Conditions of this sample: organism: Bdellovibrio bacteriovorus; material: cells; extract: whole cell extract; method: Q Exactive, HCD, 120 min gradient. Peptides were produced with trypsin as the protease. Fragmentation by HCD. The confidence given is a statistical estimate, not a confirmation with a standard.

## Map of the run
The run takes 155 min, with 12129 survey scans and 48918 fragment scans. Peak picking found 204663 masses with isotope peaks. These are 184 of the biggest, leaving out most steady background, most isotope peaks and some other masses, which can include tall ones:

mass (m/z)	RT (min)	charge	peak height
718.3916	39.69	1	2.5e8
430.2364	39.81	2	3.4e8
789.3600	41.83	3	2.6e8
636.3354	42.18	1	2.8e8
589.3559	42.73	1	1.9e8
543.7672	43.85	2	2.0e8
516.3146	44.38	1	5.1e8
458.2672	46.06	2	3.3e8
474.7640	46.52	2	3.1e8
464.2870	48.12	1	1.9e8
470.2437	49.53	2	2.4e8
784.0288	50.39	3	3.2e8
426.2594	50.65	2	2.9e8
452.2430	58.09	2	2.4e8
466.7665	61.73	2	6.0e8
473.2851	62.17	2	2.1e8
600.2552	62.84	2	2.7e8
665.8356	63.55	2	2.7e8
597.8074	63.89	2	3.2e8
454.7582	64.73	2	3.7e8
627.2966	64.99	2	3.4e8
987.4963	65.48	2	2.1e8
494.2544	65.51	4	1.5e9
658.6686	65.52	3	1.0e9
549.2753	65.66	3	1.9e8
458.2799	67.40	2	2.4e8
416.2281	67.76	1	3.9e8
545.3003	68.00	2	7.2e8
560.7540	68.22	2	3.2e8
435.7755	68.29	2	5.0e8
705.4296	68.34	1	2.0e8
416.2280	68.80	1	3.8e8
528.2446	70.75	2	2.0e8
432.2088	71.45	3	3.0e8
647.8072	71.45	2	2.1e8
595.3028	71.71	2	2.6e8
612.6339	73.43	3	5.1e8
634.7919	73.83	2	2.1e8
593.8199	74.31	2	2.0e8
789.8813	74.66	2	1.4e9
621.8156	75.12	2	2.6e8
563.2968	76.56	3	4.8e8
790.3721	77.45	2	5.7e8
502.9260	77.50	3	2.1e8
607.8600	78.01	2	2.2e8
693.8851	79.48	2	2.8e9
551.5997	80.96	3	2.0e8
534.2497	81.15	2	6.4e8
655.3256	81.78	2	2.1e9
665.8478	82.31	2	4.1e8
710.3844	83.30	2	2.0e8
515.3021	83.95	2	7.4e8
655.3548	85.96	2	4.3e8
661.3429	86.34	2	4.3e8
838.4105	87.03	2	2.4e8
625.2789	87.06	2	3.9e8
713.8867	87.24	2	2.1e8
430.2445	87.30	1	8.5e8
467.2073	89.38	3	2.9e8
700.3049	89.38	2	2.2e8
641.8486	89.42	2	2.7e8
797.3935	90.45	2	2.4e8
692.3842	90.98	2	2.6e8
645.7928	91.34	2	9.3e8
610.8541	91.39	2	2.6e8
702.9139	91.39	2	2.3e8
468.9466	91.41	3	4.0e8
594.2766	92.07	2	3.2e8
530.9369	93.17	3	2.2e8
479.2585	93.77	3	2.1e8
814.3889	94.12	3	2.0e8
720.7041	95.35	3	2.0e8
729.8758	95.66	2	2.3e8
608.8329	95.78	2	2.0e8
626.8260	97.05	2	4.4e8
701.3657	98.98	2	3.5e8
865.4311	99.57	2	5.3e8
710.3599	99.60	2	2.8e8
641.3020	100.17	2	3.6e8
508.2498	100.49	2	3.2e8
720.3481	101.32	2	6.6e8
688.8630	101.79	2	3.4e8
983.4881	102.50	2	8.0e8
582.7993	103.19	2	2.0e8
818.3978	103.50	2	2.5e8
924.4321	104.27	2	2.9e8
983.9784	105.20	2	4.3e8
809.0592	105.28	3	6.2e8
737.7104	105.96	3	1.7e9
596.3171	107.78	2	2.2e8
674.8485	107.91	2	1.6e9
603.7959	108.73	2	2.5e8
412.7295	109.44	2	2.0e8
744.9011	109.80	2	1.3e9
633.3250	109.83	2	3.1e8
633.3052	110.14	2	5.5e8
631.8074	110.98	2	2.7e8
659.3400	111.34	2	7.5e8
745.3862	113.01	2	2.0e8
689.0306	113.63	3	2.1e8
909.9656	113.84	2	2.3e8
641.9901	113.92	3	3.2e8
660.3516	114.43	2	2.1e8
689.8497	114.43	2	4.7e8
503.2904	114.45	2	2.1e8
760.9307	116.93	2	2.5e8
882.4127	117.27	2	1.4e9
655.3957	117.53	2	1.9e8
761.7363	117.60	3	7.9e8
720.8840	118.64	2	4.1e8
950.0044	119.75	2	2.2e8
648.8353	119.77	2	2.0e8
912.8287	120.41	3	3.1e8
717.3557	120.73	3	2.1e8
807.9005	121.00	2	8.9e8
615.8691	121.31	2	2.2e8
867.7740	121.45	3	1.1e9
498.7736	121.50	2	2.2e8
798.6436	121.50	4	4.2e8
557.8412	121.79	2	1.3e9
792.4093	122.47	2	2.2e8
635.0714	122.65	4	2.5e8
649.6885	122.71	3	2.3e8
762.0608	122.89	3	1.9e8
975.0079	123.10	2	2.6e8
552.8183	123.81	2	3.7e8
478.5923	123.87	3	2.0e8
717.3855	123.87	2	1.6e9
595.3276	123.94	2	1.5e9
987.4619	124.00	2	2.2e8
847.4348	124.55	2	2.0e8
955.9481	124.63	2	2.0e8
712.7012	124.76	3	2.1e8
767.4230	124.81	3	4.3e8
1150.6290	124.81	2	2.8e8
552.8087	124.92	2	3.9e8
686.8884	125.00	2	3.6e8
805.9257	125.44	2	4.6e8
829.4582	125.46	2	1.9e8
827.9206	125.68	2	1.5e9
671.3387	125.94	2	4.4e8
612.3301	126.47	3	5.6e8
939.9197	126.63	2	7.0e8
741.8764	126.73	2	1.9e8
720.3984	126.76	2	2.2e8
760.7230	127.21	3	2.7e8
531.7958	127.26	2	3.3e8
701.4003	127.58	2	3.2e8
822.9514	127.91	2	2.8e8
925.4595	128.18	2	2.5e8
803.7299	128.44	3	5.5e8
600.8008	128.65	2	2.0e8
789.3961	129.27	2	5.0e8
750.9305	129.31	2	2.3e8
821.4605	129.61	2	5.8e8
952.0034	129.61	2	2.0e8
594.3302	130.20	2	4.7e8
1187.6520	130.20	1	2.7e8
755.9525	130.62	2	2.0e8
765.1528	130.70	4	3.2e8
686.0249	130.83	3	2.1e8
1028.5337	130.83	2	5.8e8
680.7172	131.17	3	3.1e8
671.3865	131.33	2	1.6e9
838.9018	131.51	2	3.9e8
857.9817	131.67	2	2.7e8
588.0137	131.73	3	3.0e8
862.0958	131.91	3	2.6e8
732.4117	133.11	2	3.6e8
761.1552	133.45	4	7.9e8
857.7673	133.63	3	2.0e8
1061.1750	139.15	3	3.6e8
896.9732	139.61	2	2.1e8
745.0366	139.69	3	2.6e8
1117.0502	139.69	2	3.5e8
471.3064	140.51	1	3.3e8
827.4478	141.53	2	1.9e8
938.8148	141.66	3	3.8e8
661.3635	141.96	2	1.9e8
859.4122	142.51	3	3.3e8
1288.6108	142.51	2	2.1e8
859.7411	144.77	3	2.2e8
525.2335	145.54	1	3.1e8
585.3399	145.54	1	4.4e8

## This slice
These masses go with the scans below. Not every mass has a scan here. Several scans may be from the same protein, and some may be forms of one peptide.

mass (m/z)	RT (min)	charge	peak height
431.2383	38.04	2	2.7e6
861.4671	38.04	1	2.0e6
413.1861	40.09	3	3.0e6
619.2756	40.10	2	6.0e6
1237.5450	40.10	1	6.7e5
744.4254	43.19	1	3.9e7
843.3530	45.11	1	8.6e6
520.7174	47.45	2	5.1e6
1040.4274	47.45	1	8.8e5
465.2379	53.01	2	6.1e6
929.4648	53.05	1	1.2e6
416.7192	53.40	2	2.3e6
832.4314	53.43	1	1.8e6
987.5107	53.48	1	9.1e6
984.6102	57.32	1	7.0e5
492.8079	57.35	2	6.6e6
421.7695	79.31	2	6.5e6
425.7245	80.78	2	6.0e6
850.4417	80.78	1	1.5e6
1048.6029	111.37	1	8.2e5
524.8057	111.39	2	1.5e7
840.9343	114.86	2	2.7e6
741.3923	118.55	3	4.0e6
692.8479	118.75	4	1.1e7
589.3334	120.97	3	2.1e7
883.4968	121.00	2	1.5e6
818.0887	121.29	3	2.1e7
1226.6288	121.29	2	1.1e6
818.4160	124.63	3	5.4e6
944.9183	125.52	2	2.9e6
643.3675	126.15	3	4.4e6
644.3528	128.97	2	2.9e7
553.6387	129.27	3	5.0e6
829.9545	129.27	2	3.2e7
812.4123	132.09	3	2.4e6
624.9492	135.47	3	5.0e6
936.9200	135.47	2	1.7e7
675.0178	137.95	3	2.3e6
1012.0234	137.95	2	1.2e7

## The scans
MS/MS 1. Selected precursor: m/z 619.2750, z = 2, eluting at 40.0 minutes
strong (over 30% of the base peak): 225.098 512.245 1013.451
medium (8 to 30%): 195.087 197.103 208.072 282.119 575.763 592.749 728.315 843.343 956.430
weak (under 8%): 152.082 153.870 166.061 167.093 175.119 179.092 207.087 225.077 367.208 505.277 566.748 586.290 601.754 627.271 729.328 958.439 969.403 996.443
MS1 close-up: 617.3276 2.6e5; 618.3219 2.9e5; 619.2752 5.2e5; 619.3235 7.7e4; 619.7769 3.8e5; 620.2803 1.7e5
Call: SHGIDTDSSYR (prob. 99%)
Peak identities: 175.119 [y1], 512.245 [y4], 627.271 [y5], 728.315 [y6], 843.343 [y7], 956.430 [y8], 1013.451 [y9], 575.763 [y10^2], 225.098 [b2], 282.119 [b3], 566.748 [y10-H2O^2], 207.087 [b2-H2O], 197.103 [a2], 167.093 [int(HG-CO)], 195.087 [int(HG)]

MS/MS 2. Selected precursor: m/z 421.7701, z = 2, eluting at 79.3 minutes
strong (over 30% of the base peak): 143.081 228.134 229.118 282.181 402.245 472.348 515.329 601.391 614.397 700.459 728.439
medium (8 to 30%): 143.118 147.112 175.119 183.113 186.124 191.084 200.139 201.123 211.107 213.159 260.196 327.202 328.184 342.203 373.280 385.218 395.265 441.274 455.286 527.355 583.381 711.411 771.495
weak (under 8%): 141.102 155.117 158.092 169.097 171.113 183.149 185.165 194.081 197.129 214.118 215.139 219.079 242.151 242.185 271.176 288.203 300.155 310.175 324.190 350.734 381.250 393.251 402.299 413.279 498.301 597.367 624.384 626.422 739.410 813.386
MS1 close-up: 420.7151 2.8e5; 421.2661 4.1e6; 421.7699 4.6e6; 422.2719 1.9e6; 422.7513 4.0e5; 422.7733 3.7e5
Call: AAVEVLLK (prob. 99%)
Peak identities: 147.112 [y1], 260.196 [y2], 373.280 [y3], 472.348 [y4], 601.391 [y5], 700.459 [y6], 350.734 [y6^2], 771.495 [y7], 143.081 [b2], 242.151 [b3], 242.185 [y2-H2O], 583.381 [y5-H2O], 300.155 [int(AVE)], 310.175 [int(VEV-H2O)], 324.190 [int(EVL-H2O)], 328.184 [int(VEV)], 342.203 [int(EVL)], 455.286 [int(EVLL)]
Probable co-eluting peptide: LNVINIR, charge 2, m/z 421.27; its peaks: 175.119 [y1], 228.134 [b2], 288.203 [y2], 327.202 [b3], 402.245 [y3], 515.329 [y4], 614.397 [y5], 728.439 [y6]

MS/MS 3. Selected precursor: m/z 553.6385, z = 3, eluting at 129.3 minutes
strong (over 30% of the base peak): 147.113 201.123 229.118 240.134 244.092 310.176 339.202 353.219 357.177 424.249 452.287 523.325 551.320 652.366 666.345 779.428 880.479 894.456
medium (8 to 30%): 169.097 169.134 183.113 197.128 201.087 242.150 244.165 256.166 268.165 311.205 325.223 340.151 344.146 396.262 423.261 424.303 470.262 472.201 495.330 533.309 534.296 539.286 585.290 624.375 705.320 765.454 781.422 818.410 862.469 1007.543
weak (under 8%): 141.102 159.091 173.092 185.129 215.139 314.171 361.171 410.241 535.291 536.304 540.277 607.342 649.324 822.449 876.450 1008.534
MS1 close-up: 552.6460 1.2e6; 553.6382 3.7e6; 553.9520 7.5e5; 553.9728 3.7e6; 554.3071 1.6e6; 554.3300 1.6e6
Call: VPAALAELDLDQLYK (prob. 95%)
Peak identities: 147.113 [y1], 310.176 [y2], 423.261 [y3], 551.320 [y4], 666.345 [y5], 779.428 [y6], 894.456 [y7], 1007.543 [y8], 197.128 [b2], 268.165 [b3], 339.202 [b4], 452.287 [b5], 523.325 [b6], 652.366 [b7], 765.454 [b8], 880.479 [b9], 533.309 [y4-H2O], 534.296 [y4-NH3], 649.324 [y5-NH3], 876.450 [y7-H2O], 862.469 [b9-H2O], 169.134 [a2], 311.205 [a4], 495.330 [a6], 624.375 [a7], 141.102 [int(PA-CO)], 169.097 [int(PA)], 173.092 [int(AE-CO)], 185.129 [int(AL)], 201.087 [int(AE)], 201.123 [int(LD-CO)], 229.118 [int(LD)], 240.134 [int(PAA)], 242.150 [int(QL)], 244.092 [int(DQ)], 256.166 [int(AAL)], 314.171 [int(LAE)], 344.146 [int(DLD)], 353.219 [int(PAAL)], 357.177 [int(LDQ)], 470.262 [int(LDQL)], 472.201 [int(DLDQ)]

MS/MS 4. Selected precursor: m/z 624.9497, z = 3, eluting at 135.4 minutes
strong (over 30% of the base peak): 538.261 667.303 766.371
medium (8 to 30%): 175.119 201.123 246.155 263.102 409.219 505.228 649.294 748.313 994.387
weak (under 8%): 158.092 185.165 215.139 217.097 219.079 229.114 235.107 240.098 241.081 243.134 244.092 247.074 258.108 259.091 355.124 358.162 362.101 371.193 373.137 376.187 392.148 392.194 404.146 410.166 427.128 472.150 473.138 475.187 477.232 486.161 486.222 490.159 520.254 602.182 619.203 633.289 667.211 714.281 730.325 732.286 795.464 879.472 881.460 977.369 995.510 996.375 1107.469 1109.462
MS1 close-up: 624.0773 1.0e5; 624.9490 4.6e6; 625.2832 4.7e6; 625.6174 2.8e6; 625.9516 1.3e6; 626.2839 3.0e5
Call: FDIEQDMDLVEEYAR (prob. 50%); alternatively FDLEQDMDLVEEYAR (prob. 50%)
I/L variants: identical fragment masses.
Peak identities (first sequence): 175.119 [y1], 246.155 [y2], 409.219 [y3], 538.261 [y4], 667.303 [y5], 766.371 [y6], 263.102 [b2], 376.187 [b3], 505.228 [b4], 633.289 [b5], 748.313 [b6], 994.387 [b8], 1107.469 [b9], 158.092 [y1-NH3], 392.194 [y3-NH3], 520.254 [y4-H2O], 649.294 [y5-H2O], 235.107 [a2], 477.232 [a4], 215.139 [int(IE-CO)], 219.079 [int(DM-CO)], 240.098 [int(EQ-H2O)], 241.081 [int(EE-H2O)], 243.134 [int(IE)], 244.092 [int(QD)], 247.074 [int(DM)], 258.108 [int(EQ)], 259.091 [int(EE)], 355.124 [int(EQD-H2O)], 358.162 [int(DIE)], 362.101 [int(DMD)], 371.193 [int(IEQ)], 373.137 [int(EQD)], 475.187 [int(DMDL)], 486.222 [int(DIEQ)], 490.159 [int(QDMD)]

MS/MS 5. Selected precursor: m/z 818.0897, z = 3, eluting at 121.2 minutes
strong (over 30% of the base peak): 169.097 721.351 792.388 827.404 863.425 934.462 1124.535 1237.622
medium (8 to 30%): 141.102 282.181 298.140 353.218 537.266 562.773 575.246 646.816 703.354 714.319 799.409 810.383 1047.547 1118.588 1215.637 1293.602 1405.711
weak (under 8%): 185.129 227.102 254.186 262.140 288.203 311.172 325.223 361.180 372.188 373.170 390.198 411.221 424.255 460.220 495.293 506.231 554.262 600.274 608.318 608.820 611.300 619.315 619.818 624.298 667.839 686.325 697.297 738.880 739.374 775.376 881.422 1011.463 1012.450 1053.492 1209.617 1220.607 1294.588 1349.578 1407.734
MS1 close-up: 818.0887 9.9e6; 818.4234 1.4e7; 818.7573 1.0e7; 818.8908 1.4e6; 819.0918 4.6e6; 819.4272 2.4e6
Call: LNGYEHIPEALPALAAAPSFQDK (prob. 99%)
Peak identities: 262.140 [y2], 390.198 [y3], 537.266 [y4], 624.298 [y5], 721.351 [y6], 361.180 [y6^2], 792.388 [y7], 863.425 [y8], 934.462 [y9], 1047.547 [y10], 1118.588 [y11], 1215.637 [y12], 608.318 [y12^2], 714.319 [b6], 827.404 [b7], 1053.492 [b9], 1124.535 [b10], 562.773 [b10^2], 1237.622 [b11], 619.315 [b11^2], 667.839 [b12^2], 1405.711 [b13], 703.354 [b13^2], 372.188 [y3-H2O], 373.170 [y3-NH3], 697.297 [b6-NH3], 810.383 [b7-NH3], 554.262 [b10-NH3^2], 686.325 [a6], 799.409 [a7], 141.102 [int(PA-CO)], 169.097 [int(PA)], 185.129 [int(AL)], 227.102 [int(PE)], 282.181 [int(ALP)], 298.140 [int(PEA)], 311.172 [int(AAAP)], 353.218 [int(ALPA)], 411.221 [int(IPEA)], 424.255 [int(PALAA)], 460.220 [int(PSFQ)], 495.293 [int(PALAAA)], 575.246 [int(PSFQD)], 608.820 [y12^2 iso1], 619.818 [b11^2 iso1]

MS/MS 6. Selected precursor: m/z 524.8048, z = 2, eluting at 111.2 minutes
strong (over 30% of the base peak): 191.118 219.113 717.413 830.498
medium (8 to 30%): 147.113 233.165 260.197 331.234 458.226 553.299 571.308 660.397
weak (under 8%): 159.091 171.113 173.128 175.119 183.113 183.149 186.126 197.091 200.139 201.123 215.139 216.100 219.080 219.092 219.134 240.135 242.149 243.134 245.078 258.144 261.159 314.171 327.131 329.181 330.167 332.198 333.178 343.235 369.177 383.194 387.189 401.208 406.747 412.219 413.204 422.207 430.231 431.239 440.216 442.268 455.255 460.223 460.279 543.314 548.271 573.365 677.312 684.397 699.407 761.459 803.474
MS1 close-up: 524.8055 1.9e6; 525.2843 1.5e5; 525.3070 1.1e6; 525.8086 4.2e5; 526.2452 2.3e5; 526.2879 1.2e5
Call: AFLGSLEALK (prob. 99%)
Peak identities: 147.113 [y1], 260.197 [y2], 331.234 [y3], 460.279 [y4], 573.365 [y5], 660.397 [y6], 717.413 [y7], 830.498 [y8], 219.113 [b2], 332.198 [b3], 442.268 [y4-H2O], 699.407 [y7-H2O], 406.747 [y8-H2O^2], 191.118 [a2], 171.113 [int(LG)], 173.128 [int(SL-CO)], 183.113 [int(SL-H2O)], 201.123 [int(SL)], 215.139 [int(LE-CO)], 233.165 [int(FL-CO)], 240.135 [int(LGS-H2O)], 243.134 [int(LE)], 258.144 [int(LGS)], 261.159 [int(FL)], 314.171 [int(LEA)], 330.167 [int(SLE)], 387.189 [int(GSLE)]

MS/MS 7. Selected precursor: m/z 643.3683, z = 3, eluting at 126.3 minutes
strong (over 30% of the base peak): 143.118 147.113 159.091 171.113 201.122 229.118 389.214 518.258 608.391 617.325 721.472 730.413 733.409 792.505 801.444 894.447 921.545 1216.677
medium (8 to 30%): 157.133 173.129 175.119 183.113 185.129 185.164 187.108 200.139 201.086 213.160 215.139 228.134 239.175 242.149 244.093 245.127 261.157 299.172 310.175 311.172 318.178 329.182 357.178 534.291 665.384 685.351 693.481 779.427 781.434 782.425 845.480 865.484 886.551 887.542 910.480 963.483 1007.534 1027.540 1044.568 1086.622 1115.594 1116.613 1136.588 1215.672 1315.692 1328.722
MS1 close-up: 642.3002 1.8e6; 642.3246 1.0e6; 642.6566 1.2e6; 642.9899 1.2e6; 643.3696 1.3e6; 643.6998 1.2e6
Against scan 3, this peptide measures about 269.19 Da heavier. Recurring here: scan 3's y1, y2, y6, y7 and y8. Shifted by that mass: scan 3's b4 to 608.391 (b6 here), b5 to 721.472 (b7 here), b6 to 792.505 (b8 here), b7 to 921.545 (b9 here).
Call: IRVPAALAELDLDQLYK (prob. 99%)
Peak identities: 147.113 [y1], 310.175 [y2], 779.427 [y6], 894.447 [y7], 1007.534 [y8], 1136.588 [y9], 608.391 [b6], 721.472 [b7], 792.505 [b8], 921.545 [b9], 534.291 [y4-NH3], 801.444 [b15-NH3^2], 357.178 [int(LDQ)]

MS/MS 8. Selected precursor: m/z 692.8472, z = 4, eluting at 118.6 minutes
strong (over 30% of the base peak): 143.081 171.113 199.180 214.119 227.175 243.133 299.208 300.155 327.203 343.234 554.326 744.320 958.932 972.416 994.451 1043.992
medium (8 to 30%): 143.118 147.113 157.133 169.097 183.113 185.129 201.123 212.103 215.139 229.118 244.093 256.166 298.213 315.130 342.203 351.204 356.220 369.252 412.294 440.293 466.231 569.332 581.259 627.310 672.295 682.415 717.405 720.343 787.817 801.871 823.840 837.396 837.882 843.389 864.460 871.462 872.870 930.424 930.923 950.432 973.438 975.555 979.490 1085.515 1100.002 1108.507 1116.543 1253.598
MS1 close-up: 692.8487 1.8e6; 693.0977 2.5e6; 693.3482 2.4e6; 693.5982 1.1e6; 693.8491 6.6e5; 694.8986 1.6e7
Call: AAALILEVAGGEAYADHHDFYPNPVK (prob. 99%)
Peak identities: 147.113 [y1], 343.234 [y3], 554.326 [y5], 864.460 [y7], 979.490 [y8], 1116.543 [y9], 1253.598 [y10], 627.310 [y10^2], 720.343 [y12^2], 801.871 [y13^2], 837.396 [y14^2], 930.424 [y16^2], 958.932 [y17^2], 994.451 [y18^2], 1043.992 [y19^2], 1108.507 [y20^2], 143.081 [b2], 214.119 [b3], 327.203 [b4], 440.293 [b5], 682.415 [b7], 950.432 [y17-NH3^2], 1100.002 [y20-NH3^2], 299.208 [a4], 412.294 [a5], 143.118 [int(VA-CO)], 157.133 [int(AL-CO)], 171.113 [int(VA)], 185.129 [int(AL)], 199.180 [int(LI-CO)], 201.123 [int(EV-CO)], 212.103 [int(PN)], 215.139 [int(LE-CO)], 227.175 [int(LI)], 229.118 [int(EV)], 243.133 [int(LE)], 244.093 [int(GGE)], 256.166 [int(AAL)], 298.213 [int(ALI)], 300.155 [int(EVA)], 315.130 [int(AGGE)], 342.203 [int(LEV)], 356.220 [int(ILE)], 369.252 [int(AALI)], 930.923 [y16^2 iso1]

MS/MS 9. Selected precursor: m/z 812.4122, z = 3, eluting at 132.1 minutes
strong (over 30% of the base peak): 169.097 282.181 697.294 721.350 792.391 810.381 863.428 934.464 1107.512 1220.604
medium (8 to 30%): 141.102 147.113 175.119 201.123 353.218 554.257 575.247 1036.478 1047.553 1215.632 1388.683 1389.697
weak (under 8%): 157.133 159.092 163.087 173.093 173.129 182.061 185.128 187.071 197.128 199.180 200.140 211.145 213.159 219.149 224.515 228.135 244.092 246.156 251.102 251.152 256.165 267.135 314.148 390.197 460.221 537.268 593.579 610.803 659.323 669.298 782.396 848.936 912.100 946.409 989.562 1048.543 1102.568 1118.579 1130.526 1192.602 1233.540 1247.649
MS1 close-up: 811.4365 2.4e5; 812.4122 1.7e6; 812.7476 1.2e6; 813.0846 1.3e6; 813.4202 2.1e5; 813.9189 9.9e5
Call: LN[-17.0265]GYEHIPEALPALAAAPSFQDK (prob. 40%)
Peak identities: 147.113 [y1], 390.197 [y3], 537.268 [y4], 721.350 [y6], 792.391 [y7], 863.428 [y8], 934.464 [y9], 1047.553 [y10], 1118.579 [y11], 1215.632 [y12], 697.294 [b6], 810.381 [b7], 1036.478 [b9], 1107.512 [b10], 554.257 [b10^2], 1220.604 [b11], 610.803 [b11^2], 659.323 [b12^2], 1388.683 [b13], 251.102 [b3-NH3], 848.936 [b17-H2O^2], 669.298 [a6], 1192.602 [a11], 141.102 [int(PA-CO)], 157.133 [int(AL-CO)], 169.097 [int(PA)], 185.128 [int(AL)], 211.145 [int(IP)], 244.092 [int(QD)], 251.152 [int(HI)], 256.165 [int(ALA)], 282.181 [int(ALP)], 353.218 [int(ALPA)], 460.221 [int(PSFQ)], 575.247 [int(PSFQD)], 1389.697 [b13 iso1]

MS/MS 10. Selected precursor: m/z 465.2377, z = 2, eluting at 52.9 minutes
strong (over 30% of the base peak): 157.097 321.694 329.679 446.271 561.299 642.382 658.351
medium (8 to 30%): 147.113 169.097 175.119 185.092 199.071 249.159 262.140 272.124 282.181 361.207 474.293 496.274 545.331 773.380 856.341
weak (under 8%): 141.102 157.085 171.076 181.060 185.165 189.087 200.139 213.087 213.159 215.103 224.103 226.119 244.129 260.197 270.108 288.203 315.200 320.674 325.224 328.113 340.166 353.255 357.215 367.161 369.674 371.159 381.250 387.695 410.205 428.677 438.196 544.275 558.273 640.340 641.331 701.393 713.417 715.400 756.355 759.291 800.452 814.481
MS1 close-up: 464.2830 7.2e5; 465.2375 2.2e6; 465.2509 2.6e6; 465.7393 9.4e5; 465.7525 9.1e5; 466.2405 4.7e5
Call: GVDPDGTLR (prob. 99%)
Peak identities: 175.119 [y1], 288.203 [y2], 446.271 [y4], 561.299 [y5], 658.351 [y6], 329.679 [y6^2], 773.380 [y7], 157.097 [b2], 272.124 [b3], 544.275 [y5-NH3], 640.340 [y6-H2O], 641.331 [y6-NH3], 320.674 [y6-H2O^2], 756.355 [y7-NH3], 244.129 [a3], 185.092 [int(DP-CO)], 213.087 [int(DP)], 215.103 [int(VD)], 270.108 [int(PDG)], 328.113 [int(DPD)], 371.159 [int(PDGT)]
Probable co-eluting peptide: ESAPALVDK, charge 2, m/z 465.25; its peaks: 147.113 [y1], 262.140 [y2], 361.207 [y3], 474.293 [y4], 545.331 [y5], 642.382 [y6], 713.417 [y7], 800.452 [y8]

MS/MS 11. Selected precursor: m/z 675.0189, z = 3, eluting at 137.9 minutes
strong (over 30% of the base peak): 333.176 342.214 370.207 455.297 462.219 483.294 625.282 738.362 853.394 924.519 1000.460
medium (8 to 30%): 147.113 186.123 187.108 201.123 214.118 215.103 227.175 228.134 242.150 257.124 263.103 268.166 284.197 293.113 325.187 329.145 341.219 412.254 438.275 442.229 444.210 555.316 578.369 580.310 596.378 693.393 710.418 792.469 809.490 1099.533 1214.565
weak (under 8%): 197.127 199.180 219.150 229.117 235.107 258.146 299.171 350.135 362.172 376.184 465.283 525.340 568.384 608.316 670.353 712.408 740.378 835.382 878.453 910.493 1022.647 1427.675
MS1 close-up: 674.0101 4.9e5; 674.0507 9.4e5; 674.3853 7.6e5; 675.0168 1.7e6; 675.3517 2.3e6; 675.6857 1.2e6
Call: AGAGLLLNVDVFDLYEGEK (prob. 99%)
Peak identities: 147.113 [y1], 333.176 [y3], 462.219 [y4], 625.282 [y5], 738.362 [y6], 853.394 [y7], 1000.460 [y8], 1099.533 [y9], 1214.565 [y10], 1427.675 [y12], 257.124 [b4], 370.207 [b5], 483.294 [b6], 596.378 [b7], 710.418 [b8], 809.490 [b9], 924.519 [b10], 258.146 [y2-H2O], 444.210 [y4-H2O], 835.382 [y7-H2O], 465.283 [b6-H2O], 578.369 [b7-H2O], 693.393 [b8-NH3], 792.469 [b9-NH3], 342.214 [a5], 455.297 [a6], 568.384 [a7], 186.123 [int(NV-CO)], 187.108 [int(VD-CO)], 199.180 [int(LL-CO)], 201.123 [int(DL-CO)], 214.118 [int(NV)], 215.103 [int(VD)], 227.175 [int(LL)], 228.134 [int(LN)], 229.117 [int(DL)], 235.107 [int(FD-CO)], 242.150 [int(AGL)], 263.103 [int(FD)], 284.197 [int(GLL)], 293.113 [int(YE)], 299.171 [int(GAGL)], 329.145 [int(NVD)], 341.219 [int(LLN)], 350.135 [int(YEG)], 362.172 [int(DVF)], 376.184 [int(FDL)], 442.229 [int(LNVD)]

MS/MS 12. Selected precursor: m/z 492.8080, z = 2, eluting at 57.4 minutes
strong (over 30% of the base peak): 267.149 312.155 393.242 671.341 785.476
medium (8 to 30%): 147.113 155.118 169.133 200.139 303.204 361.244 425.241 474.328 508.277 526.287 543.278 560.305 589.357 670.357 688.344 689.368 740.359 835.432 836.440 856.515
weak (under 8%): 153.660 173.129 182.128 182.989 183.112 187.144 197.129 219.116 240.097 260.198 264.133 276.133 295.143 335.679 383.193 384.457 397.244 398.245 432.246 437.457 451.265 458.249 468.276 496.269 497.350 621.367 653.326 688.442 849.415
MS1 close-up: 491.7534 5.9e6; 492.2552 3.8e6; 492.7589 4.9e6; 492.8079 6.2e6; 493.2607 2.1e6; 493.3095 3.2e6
Call: KAPVDITIK (prob. 99%)
Peak identities: 147.113 [y1], 260.198 [y2], 361.244 [y3], 474.328 [y4], 589.357 [y5], 785.476 [y7], 393.242 [y7^2], 856.515 [y8], 200.139 [b2], 182.128 [b2-H2O], 183.112 [b2-NH3], 312.155 [int(PVD)], 383.193 [int(APVD)], 425.241 [int(PVDI)], 526.287 [int(PVDIT)]

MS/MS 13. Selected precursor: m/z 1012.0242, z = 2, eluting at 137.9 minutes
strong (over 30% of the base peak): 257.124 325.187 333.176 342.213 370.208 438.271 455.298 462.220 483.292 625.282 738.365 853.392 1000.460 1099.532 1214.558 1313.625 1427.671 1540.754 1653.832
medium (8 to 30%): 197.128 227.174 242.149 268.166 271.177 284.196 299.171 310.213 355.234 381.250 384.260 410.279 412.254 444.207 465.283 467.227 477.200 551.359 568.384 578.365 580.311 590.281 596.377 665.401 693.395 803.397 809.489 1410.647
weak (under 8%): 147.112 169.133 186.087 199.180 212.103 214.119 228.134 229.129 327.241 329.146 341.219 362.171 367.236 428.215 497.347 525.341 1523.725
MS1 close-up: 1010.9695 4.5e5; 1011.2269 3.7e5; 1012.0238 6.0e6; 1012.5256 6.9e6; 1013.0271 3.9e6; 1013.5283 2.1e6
Same neutral mass as scan 11, at another charge and at about the same time. The peaks in common include that scan's y4, y5, y6, y7, y8, y9, y10 and y12.
Call: AGAGLLLNVDVFDLYEGEK (prob. 99%)
Peak identities: 147.112 [y1], 333.176 [y3], 462.220 [y4], 625.282 [y5], 738.365 [y6], 853.392 [y7], 1000.460 [y8], 1099.532 [y9], 1214.558 [y10], 1313.625 [y11], 1427.671 [y12], 1540.754 [y13], 1653.832 [y14], 257.124 [b4], 370.208 [b5], 483.292 [b6], 596.377 [b7], 809.489 [b9], 444.207 [y4-H2O], 1410.647 [y12-NH3], 1523.725 [y13-NH3], 465.283 [b6-H2O], 578.365 [b7-H2O], 693.395 [b8-NH3], 229.129 [a4], 342.213 [a5], 455.298 [a6], 568.384 [a7], 186.087 [int(GAG)], 199.180 [int(LL-CO)], 214.119 [int(NV)], 227.174 [int(LL)], 228.134 [int(LN)], 242.149 [int(AGL)], 284.196 [int(GLL)], 299.171 [int(GAGL)], 329.146 [int(NVD)], 341.219 [int(LLN)], 355.234 [int(AGLL)], 362.171 [int(DVF)], 428.215 [int(NVDV)], 477.200 [int(DVFD)]

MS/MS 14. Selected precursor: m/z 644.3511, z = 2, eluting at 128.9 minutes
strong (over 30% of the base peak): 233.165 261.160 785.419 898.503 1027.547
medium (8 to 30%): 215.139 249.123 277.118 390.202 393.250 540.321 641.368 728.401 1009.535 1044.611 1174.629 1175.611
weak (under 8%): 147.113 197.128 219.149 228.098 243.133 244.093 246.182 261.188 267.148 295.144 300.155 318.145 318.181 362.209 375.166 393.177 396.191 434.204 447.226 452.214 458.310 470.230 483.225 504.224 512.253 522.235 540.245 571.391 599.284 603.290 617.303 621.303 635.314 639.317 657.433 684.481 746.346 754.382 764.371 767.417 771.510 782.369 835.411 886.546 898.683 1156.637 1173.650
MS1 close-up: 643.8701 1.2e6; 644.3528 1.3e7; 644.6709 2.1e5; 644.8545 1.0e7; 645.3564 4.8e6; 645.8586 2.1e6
Call: LFEIGSTFFVK (prob. 99%)
Peak identities: 147.113 [y1], 246.182 [y2], 393.250 [y3], 540.321 [y4], 641.368 [y5], 728.401 [y6], 785.419 [y7], 898.503 [y8], 1027.547 [y9], 1174.629 [y10], 261.160 [b2], 390.202 [b3], 767.417 [y7-H2O], 1009.535 [y9-H2O], 233.165 [a2], 362.209 [a3], 249.123 [int(TF)], 267.148 [int(FF-CO)], 277.118 [int(FE)], 295.144 [int(FF)], 393.177 [int(GSTF)], 396.191 [int(TFF)], 447.226 [int(FEIG)], 483.225 [int(STFF)]
Probable co-eluting peptide: IEGTDSILGLLR, charge 2, m/z 643.87; its peaks: 243.133 [b2], 300.155 [b3], 458.310 [y4], 571.391 [y5], 684.481 [y6], 771.510 [y7], 1044.611 [y10], 1173.650 [y11]

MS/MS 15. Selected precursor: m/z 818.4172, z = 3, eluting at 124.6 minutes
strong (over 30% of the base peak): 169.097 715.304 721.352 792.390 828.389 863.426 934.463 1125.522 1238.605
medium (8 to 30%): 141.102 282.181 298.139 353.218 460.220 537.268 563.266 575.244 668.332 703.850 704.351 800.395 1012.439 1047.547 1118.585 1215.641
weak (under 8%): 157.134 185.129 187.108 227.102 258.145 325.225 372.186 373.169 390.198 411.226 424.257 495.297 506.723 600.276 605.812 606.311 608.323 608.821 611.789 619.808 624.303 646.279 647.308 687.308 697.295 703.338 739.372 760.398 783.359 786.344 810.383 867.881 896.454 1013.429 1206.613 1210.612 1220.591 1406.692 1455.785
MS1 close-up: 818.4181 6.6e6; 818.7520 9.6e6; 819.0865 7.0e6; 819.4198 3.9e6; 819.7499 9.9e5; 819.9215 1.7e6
Against scan 5, this peptide measures about 0.98 Da heavier. Shared peaks include that scan's y6, y7, y8, y9, y10, y11, y12 and y12^2. Moved by the same mass, divided by the ion's charge: scan 5's b6 to 715.304, b7 to 828.389, b10 to 1125.522, b10^2 to 563.266, b11 to 1238.605.
Call: LN[+0.9840]GYEHIPEALPALAAAPSFQDK (prob. 95%)
Peak identities: 390.198 [y3], 537.268 [y4], 624.303 [y5], 721.352 [y6], 792.390 [y7], 863.426 [y8], 934.463 [y9], 1047.547 [y10], 1118.585 [y11], 1215.641 [y12], 608.323 [y12^2], 715.304 [b6], 828.389 [b7], 1125.522 [b10], 563.266 [b10^2], 1238.605 [b11], 619.808 [b11^2], 668.332 [b12^2], 1406.692 [b13], 703.850 [b13^2], 760.398 [b14^2], 372.186 [y3-H2O], 373.169 [y3-NH3], 703.338 [y6-H2O], 697.295 [b6-H2O], 810.383 [b7-H2O], 1220.591 [b11-H2O], 258.145 [a3], 687.308 [a6], 800.395 [a7], 1210.612 [a11], 141.102 [int(PA-CO)], 157.134 [int(AL-CO)], 169.097 [int(PA)], 185.129 [int(AL)], 227.102 [int(PE)], 282.181 [int(ALP)], 298.139 [int(PEA)], 353.218 [int(ALPA)], 411.226 [int(IPEA)], 424.257 [int(PALAA)], 460.220 [int(PSFQ)], 495.297 [int(PALAAA)], 575.244 [int(PSFQD)], 608.821 [y12^2 iso1], 704.351 [b13^2 iso1]

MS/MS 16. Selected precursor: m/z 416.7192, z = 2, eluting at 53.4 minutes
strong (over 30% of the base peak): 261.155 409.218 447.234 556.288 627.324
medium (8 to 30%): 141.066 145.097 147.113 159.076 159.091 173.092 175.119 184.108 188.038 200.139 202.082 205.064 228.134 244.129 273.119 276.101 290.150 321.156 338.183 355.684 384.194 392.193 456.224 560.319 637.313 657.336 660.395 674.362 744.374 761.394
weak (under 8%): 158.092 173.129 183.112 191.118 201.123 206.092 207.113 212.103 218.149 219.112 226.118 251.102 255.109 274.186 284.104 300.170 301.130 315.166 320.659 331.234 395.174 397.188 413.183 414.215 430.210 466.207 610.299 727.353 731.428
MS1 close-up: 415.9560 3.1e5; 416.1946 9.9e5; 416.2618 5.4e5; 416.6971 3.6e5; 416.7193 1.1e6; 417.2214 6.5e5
Call: ASNLWNK (prob. 99%)
Peak identities: 147.113 [y1], 261.155 [y2], 447.234 [y3], 560.319 [y4], 674.362 [y5], 761.394 [y6], 159.076 [b2], 273.119 [b3], 244.129 [y2-NH3], 430.210 [y3-NH3], 657.336 [y5-NH3], 744.374 [y6-NH3], 141.066 [b2-H2O], 255.109 [b3-H2O], 315.166 [int(SNL)], 414.215 [int(NLW)], 159.091 [imm W]
Probable co-eluting peptide: GM[+15.9949]AFAYR, charge 2, m/z 416.19; its peaks: 175.119 [y1], 205.064 [b2], 276.101 [b3], 338.183 [y2], 409.218 [y3], 556.288 [y4], 627.324 [y5]

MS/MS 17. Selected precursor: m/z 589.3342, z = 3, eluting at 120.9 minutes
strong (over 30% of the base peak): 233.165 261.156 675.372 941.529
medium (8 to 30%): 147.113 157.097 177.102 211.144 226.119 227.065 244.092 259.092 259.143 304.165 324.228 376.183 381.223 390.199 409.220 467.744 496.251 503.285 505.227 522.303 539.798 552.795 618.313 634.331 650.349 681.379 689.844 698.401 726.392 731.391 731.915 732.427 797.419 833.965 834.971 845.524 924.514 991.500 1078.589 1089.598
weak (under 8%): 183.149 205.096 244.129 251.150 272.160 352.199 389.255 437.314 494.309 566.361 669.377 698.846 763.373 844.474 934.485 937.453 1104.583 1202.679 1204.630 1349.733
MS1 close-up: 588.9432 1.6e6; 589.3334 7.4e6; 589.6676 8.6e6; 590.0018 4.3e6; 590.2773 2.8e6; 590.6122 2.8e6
Call: VGFIGTLHPLLLEDNK (prob. 99%)
Peak identities: 147.113 [y1], 261.156 [y2], 376.183 [y3], 505.227 [y4], 618.313 [y5], 731.391 [y6], 844.474 [y7], 941.529 [y8], 1078.589 [y9], 539.798 [y9^2], 1349.733 [y12], 675.372 [y12^2], 731.915 [y13^2], 833.965 [y15^2], 157.097 [b2], 304.165 [b3], 244.129 [y2-NH3], 924.514 [y8-NH3], 177.102 [int(GF-CO)], 183.149 [int(PL-CO)], 205.096 [int(GF)], 211.144 [int(PL)], 251.150 [int(LH)], 272.160 [int(IGT)], 324.228 [int(PLL)], 352.199 [int(TLH)], 409.220 [int(GTLH)], 437.314 [int(PLLL)], 681.379 [int(PLLLED)]

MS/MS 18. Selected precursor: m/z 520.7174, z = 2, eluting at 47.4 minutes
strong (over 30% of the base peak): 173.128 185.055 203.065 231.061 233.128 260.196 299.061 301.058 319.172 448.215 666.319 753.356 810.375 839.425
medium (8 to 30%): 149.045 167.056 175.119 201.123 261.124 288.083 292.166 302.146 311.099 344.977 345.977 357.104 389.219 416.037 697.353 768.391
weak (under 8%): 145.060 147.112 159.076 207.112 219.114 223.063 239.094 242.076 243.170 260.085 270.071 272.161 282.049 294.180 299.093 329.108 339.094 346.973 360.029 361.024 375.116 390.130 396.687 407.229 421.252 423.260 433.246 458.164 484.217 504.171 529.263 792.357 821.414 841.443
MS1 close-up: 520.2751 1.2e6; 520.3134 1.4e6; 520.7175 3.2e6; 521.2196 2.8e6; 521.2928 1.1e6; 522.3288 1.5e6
Call: DDGSFAEGSR (prob. 99%)
Peak identities: 175.119 [y1], 319.172 [y3], 448.215 [y4], 666.319 [y6], 753.356 [y7], 810.375 [y8], 231.061 [b2], 288.083 [b3], 375.116 [b4], 302.146 [y3-NH3], 792.357 [y8-H2O], 396.687 [y8-H2O^2], 270.071 [b3-H2O], 357.104 [b4-H2O], 504.171 [b5-H2O], 203.065 [a2], 260.085 [a3], 145.060 [int(GS)], 219.114 [int(FA)]

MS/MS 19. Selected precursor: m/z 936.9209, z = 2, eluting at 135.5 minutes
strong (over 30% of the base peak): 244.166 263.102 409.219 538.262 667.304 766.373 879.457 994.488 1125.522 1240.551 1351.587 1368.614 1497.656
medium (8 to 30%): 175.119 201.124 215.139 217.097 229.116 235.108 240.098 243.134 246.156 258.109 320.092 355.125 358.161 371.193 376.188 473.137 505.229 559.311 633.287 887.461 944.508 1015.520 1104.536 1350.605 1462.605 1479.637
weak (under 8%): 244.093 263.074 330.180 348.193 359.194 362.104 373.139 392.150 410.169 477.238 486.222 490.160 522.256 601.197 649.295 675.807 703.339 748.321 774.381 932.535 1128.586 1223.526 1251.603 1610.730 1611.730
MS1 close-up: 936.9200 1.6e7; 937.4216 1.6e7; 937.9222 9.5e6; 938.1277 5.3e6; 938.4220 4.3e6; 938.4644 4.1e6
Call: FDIEQDMDLVEEYAR (prob. 50%); alternatively FDLEQDMDLVEEYAR (prob. 50%)
I/L variants: identical fragment masses.
Peak identities (first sequence): 175.119 [y1], 246.156 [y2], 409.219 [y3], 538.262 [y4], 667.304 [y5], 766.373 [y6], 879.457 [y7], 994.488 [y8], 1125.522 [y9], 1240.551 [y10], 1368.614 [y11], 1497.656 [y12], 1610.730 [y13], 263.102 [b2], 376.188 [b3], 505.229 [b4], 633.287 [b5], 748.321 [b6], 649.295 [y5-H2O], 1223.526 [y10-NH3], 1350.605 [y11-H2O], 1351.587 [y11-NH3], 675.807 [y11-H2O^2], 1479.637 [y12-H2O], 235.108 [a2], 348.193 [a3], 477.238 [a4], 215.139 [int(IE-CO)], 240.098 [int(EQ-H2O)], 243.134 [int(IE)], 244.093 [int(QD)], 258.109 [int(EQ)], 358.161 [int(DIE)], 362.104 [int(DMD)], 371.193 [int(IEQ)], 486.222 [int(DIEQ)], 490.160 [int(QDMD)], 1611.730 [y13 iso1]

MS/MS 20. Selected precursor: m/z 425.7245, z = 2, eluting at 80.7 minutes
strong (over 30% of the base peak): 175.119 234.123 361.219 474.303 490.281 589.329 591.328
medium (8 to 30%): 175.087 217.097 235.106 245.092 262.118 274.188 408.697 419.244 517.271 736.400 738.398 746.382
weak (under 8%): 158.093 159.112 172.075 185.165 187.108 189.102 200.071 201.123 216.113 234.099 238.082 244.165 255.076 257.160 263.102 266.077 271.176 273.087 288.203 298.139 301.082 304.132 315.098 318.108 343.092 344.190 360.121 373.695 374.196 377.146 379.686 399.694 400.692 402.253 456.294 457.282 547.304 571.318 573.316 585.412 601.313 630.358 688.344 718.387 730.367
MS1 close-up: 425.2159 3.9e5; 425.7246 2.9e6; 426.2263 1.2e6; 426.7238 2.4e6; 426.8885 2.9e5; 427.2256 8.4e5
Call: NFDLSVR (prob. 99%)
Peak identities: 175.119 [y1], 274.188 [y2], 361.219 [y3], 474.303 [y4], 589.329 [y5], 736.400 [y6], 262.118 [b2], 377.146 [b3], 158.093 [y1-NH3], 257.160 [y2-NH3], 344.190 [y3-NH3], 456.294 [y4-H2O], 457.282 [y4-NH3], 571.318 [y5-H2O], 718.387 [y6-H2O], 245.092 [b2-NH3], 360.121 [b3-NH3], 234.123 [a2], 159.112 [int(SV-CO)], 187.108 [int(SV)], 201.123 [int(LS)], 235.106 [int(FD-CO)], 263.102 [int(FD)]

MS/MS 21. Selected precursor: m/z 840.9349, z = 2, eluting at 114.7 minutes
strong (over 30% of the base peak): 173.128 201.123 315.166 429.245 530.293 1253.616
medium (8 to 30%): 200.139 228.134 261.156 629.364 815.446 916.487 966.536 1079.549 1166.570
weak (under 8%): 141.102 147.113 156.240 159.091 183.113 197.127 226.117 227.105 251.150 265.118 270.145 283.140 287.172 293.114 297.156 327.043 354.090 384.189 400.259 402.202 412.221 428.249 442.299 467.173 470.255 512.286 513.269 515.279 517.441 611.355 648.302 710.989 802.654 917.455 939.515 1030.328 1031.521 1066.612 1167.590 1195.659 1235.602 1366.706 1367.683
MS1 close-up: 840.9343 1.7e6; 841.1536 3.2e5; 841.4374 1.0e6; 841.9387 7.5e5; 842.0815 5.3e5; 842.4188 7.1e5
Call: SLNISSYTWVTPANK (prob. 99%)
Peak identities: 147.113 [y1], 261.156 [y2], 429.245 [y4], 530.293 [y5], 629.364 [y6], 815.446 [y7], 916.487 [y8], 1079.549 [y9], 1166.570 [y10], 1253.616 [y11], 1366.706 [y12], 201.123 [b2], 315.166 [b3], 428.249 [b4], 515.279 [b5], 412.221 [y4-NH3], 512.286 [y5-H2O], 513.269 [y5-NH3], 611.355 [y6-H2O], 183.113 [b2-H2O], 297.156 [b3-H2O], 1235.602 [b11-NH3], 173.128 [a2], 287.172 [a3], 200.139 [int(LN-CO)], 228.134 [int(LN)], 265.118 [int(YT)], 270.145 [int(TPA)], 283.140 [int(PAN)], 384.189 [int(TPAN)], 159.091 [imm W]

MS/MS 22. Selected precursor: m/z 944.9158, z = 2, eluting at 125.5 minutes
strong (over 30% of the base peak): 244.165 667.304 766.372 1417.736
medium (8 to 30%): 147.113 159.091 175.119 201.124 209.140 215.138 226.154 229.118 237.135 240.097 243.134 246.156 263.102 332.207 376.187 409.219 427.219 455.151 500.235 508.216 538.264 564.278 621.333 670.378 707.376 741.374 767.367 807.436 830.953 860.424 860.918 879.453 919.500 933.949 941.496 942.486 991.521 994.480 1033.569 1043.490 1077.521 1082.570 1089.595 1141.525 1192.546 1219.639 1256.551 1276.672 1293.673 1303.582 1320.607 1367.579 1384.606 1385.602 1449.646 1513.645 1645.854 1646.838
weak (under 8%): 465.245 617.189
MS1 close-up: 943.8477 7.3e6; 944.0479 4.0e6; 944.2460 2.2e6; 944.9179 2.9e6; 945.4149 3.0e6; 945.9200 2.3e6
Call: FDIEQDM[+15.9949]DLVEEYAR (prob. 50%); alternatively FDLEQDM[+15.9949]DLVEEYAR (prob. 50%)
I/L variants: identical fragment masses.
Peak identities (first sequence): 175.119 [y1], 246.156 [y2], 409.219 [y3], 538.264 [y4], 667.304 [y5], 766.372 [y6], 879.453 [y7], 994.480 [y8], 1141.525 [y9], 1256.551 [y10], 1384.606 [y11], 1513.645 [y12], 263.102 [b2], 376.187 [b3], 1077.521 [y9-CH4SO], 1192.546 [y10-CH4SO], 1320.607 [y11-CH4SO], 1367.579 [y11-NH3], 1449.646 [y12-CH4SO], 1385.602 [y11 iso1]
Probable co-eluting peptide: LDPSSLDQLLHPTLDPK, charge 2, m/z 945.00; its peaks: 147.113 [y1], 229.118 [b2], 244.165 [y2], 500.235 [b5], 670.378 [y6], 807.436 [y7], 1082.570 [b10], 1219.639 [b11], 1417.736 [b13]

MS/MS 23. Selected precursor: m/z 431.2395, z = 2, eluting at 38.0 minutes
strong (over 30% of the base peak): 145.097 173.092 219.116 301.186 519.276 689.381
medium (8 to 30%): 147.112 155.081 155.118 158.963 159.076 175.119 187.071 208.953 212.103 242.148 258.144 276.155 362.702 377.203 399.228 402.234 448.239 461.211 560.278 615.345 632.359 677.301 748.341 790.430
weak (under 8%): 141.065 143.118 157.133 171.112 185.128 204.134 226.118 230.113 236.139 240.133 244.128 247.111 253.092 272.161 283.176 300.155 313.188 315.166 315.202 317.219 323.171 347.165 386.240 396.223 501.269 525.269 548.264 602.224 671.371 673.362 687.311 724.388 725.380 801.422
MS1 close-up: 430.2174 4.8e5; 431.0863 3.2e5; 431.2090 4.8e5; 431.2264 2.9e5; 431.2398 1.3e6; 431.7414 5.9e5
Call: ATGLAATEK (prob. 99%)
Peak identities: 147.112 [y1], 276.155 [y2], 377.203 [y3], 448.239 [y4], 519.276 [y5], 632.359 [y6], 689.381 [y7], 790.430 [y8], 173.092 [b2], 230.113 [b3], 258.144 [y2-H2O], 501.269 [y5-H2O], 671.371 [y7-H2O], 155.081 [b2-H2O], 212.103 [b3-H2O], 396.223 [b5-H2O], 145.097 [a2], 141.065 [int(TG-H2O)], 143.118 [int(GL-CO)], 159.076 [int(TG)], 171.112 [int(GL)], 226.118 [int(AAT-H2O)], 242.148 [int(GLA)], 244.128 [int(AAT)], 272.161 [int(TGL)], 313.188 [int(GLAA)]
Probable co-eluting peptide: IAENMQR, charge 2, m/z 431.22; its peaks: 175.119 [y1], 185.128 [b2], 548.264 [y4], 677.301 [y5], 687.311 [b6], 748.341 [y6]

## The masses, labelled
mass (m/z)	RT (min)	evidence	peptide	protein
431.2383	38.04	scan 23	ATGLAATEK	pheT
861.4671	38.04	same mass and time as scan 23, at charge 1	ATGLAATEK	pheT
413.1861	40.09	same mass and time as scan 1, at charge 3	SHGIDTDSSYR	pheT
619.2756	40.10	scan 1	SHGIDTDSSYR	pheT
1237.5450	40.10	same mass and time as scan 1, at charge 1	SHGIDTDSSYR	pheT
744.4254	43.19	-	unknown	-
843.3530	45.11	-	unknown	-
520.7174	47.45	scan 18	DDGSFAEGSR	pheT
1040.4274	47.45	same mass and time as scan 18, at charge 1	DDGSFAEGSR	pheT
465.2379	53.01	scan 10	GVDPDGTLR	pheT
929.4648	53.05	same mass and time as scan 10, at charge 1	GVDPDGTLR	pheT
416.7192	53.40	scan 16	ASNLWNK	pheT
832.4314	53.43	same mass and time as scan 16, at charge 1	ASNLWNK	pheT
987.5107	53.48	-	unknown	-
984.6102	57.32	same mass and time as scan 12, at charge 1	KAPVDITIK	pheT
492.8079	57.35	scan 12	KAPVDITIK	pheT
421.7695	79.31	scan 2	AAVEVLLK	pheT
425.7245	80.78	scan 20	NFDLSVR	pheT
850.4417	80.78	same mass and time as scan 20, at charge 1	NFDLSVR	pheT
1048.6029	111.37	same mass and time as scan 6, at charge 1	AFLGSLEALK	pheT
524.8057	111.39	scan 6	AFLGSLEALK	pheT
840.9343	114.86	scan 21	SLNISSYTWVTPANK	pheT
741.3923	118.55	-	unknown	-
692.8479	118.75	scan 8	AAALILEVAGGEAYADHHDFYPNPVK	pheT
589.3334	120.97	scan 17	VGFIGTLHPLLLEDNK	pheT
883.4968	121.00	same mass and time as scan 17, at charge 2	VGFIGTLHPLLLEDNK	pheT
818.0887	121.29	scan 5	LNGYEHIPEALPALAAAPSFQDK	pheT
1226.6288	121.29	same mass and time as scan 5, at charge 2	LNGYEHIPEALPALAAAPSFQDK	pheT
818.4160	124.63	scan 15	LN[+0.9840]GYEHIPEALPALAAAPSFQDK	pheT
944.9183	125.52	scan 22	FDIEQDM[+15.9949]DLVEEYAR (I or L uncertain)	pheT
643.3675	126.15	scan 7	IRVPAALAELDLDQLYK	pheT
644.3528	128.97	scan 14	LFEIGSTFFVK	pheT
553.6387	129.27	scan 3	VPAALAELDLDQLYK	pheT
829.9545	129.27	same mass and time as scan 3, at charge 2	VPAALAELDLDQLYK	pheT
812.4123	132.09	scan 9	LN[-17.0265]GYEHIPEALPALAAAPSFQDK (only a guess)	pheT, if the peptide is right
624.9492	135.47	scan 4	FDIEQDMDLVEEYAR (I or L uncertain)	pheT
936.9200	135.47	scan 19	FDIEQDMDLVEEYAR (I or L uncertain)	pheT
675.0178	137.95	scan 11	AGAGLLLNVDVFDLYEGEK	pheT
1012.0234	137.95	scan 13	AGAGLLLNVDVFDLYEGEK	pheT

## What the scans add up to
- Scans 1, 2, 3, 4, 5, 6, 7, 8, 10, 11, 12, 13, 14, 15, 16, 17, 18, 19, 20, 21, 22 and 23: 18 peptides of Phenylalanine--tRNA ligase beta subunit (pheT, Q6MMJ1). These scans cover residues 354-364, 368-376, 381-415, 457-494, 527-545, 585-605, 614-620, 632-654, 676-708, 749-767 and 807-813 of its 813 residues. Scan 9 may belong here too.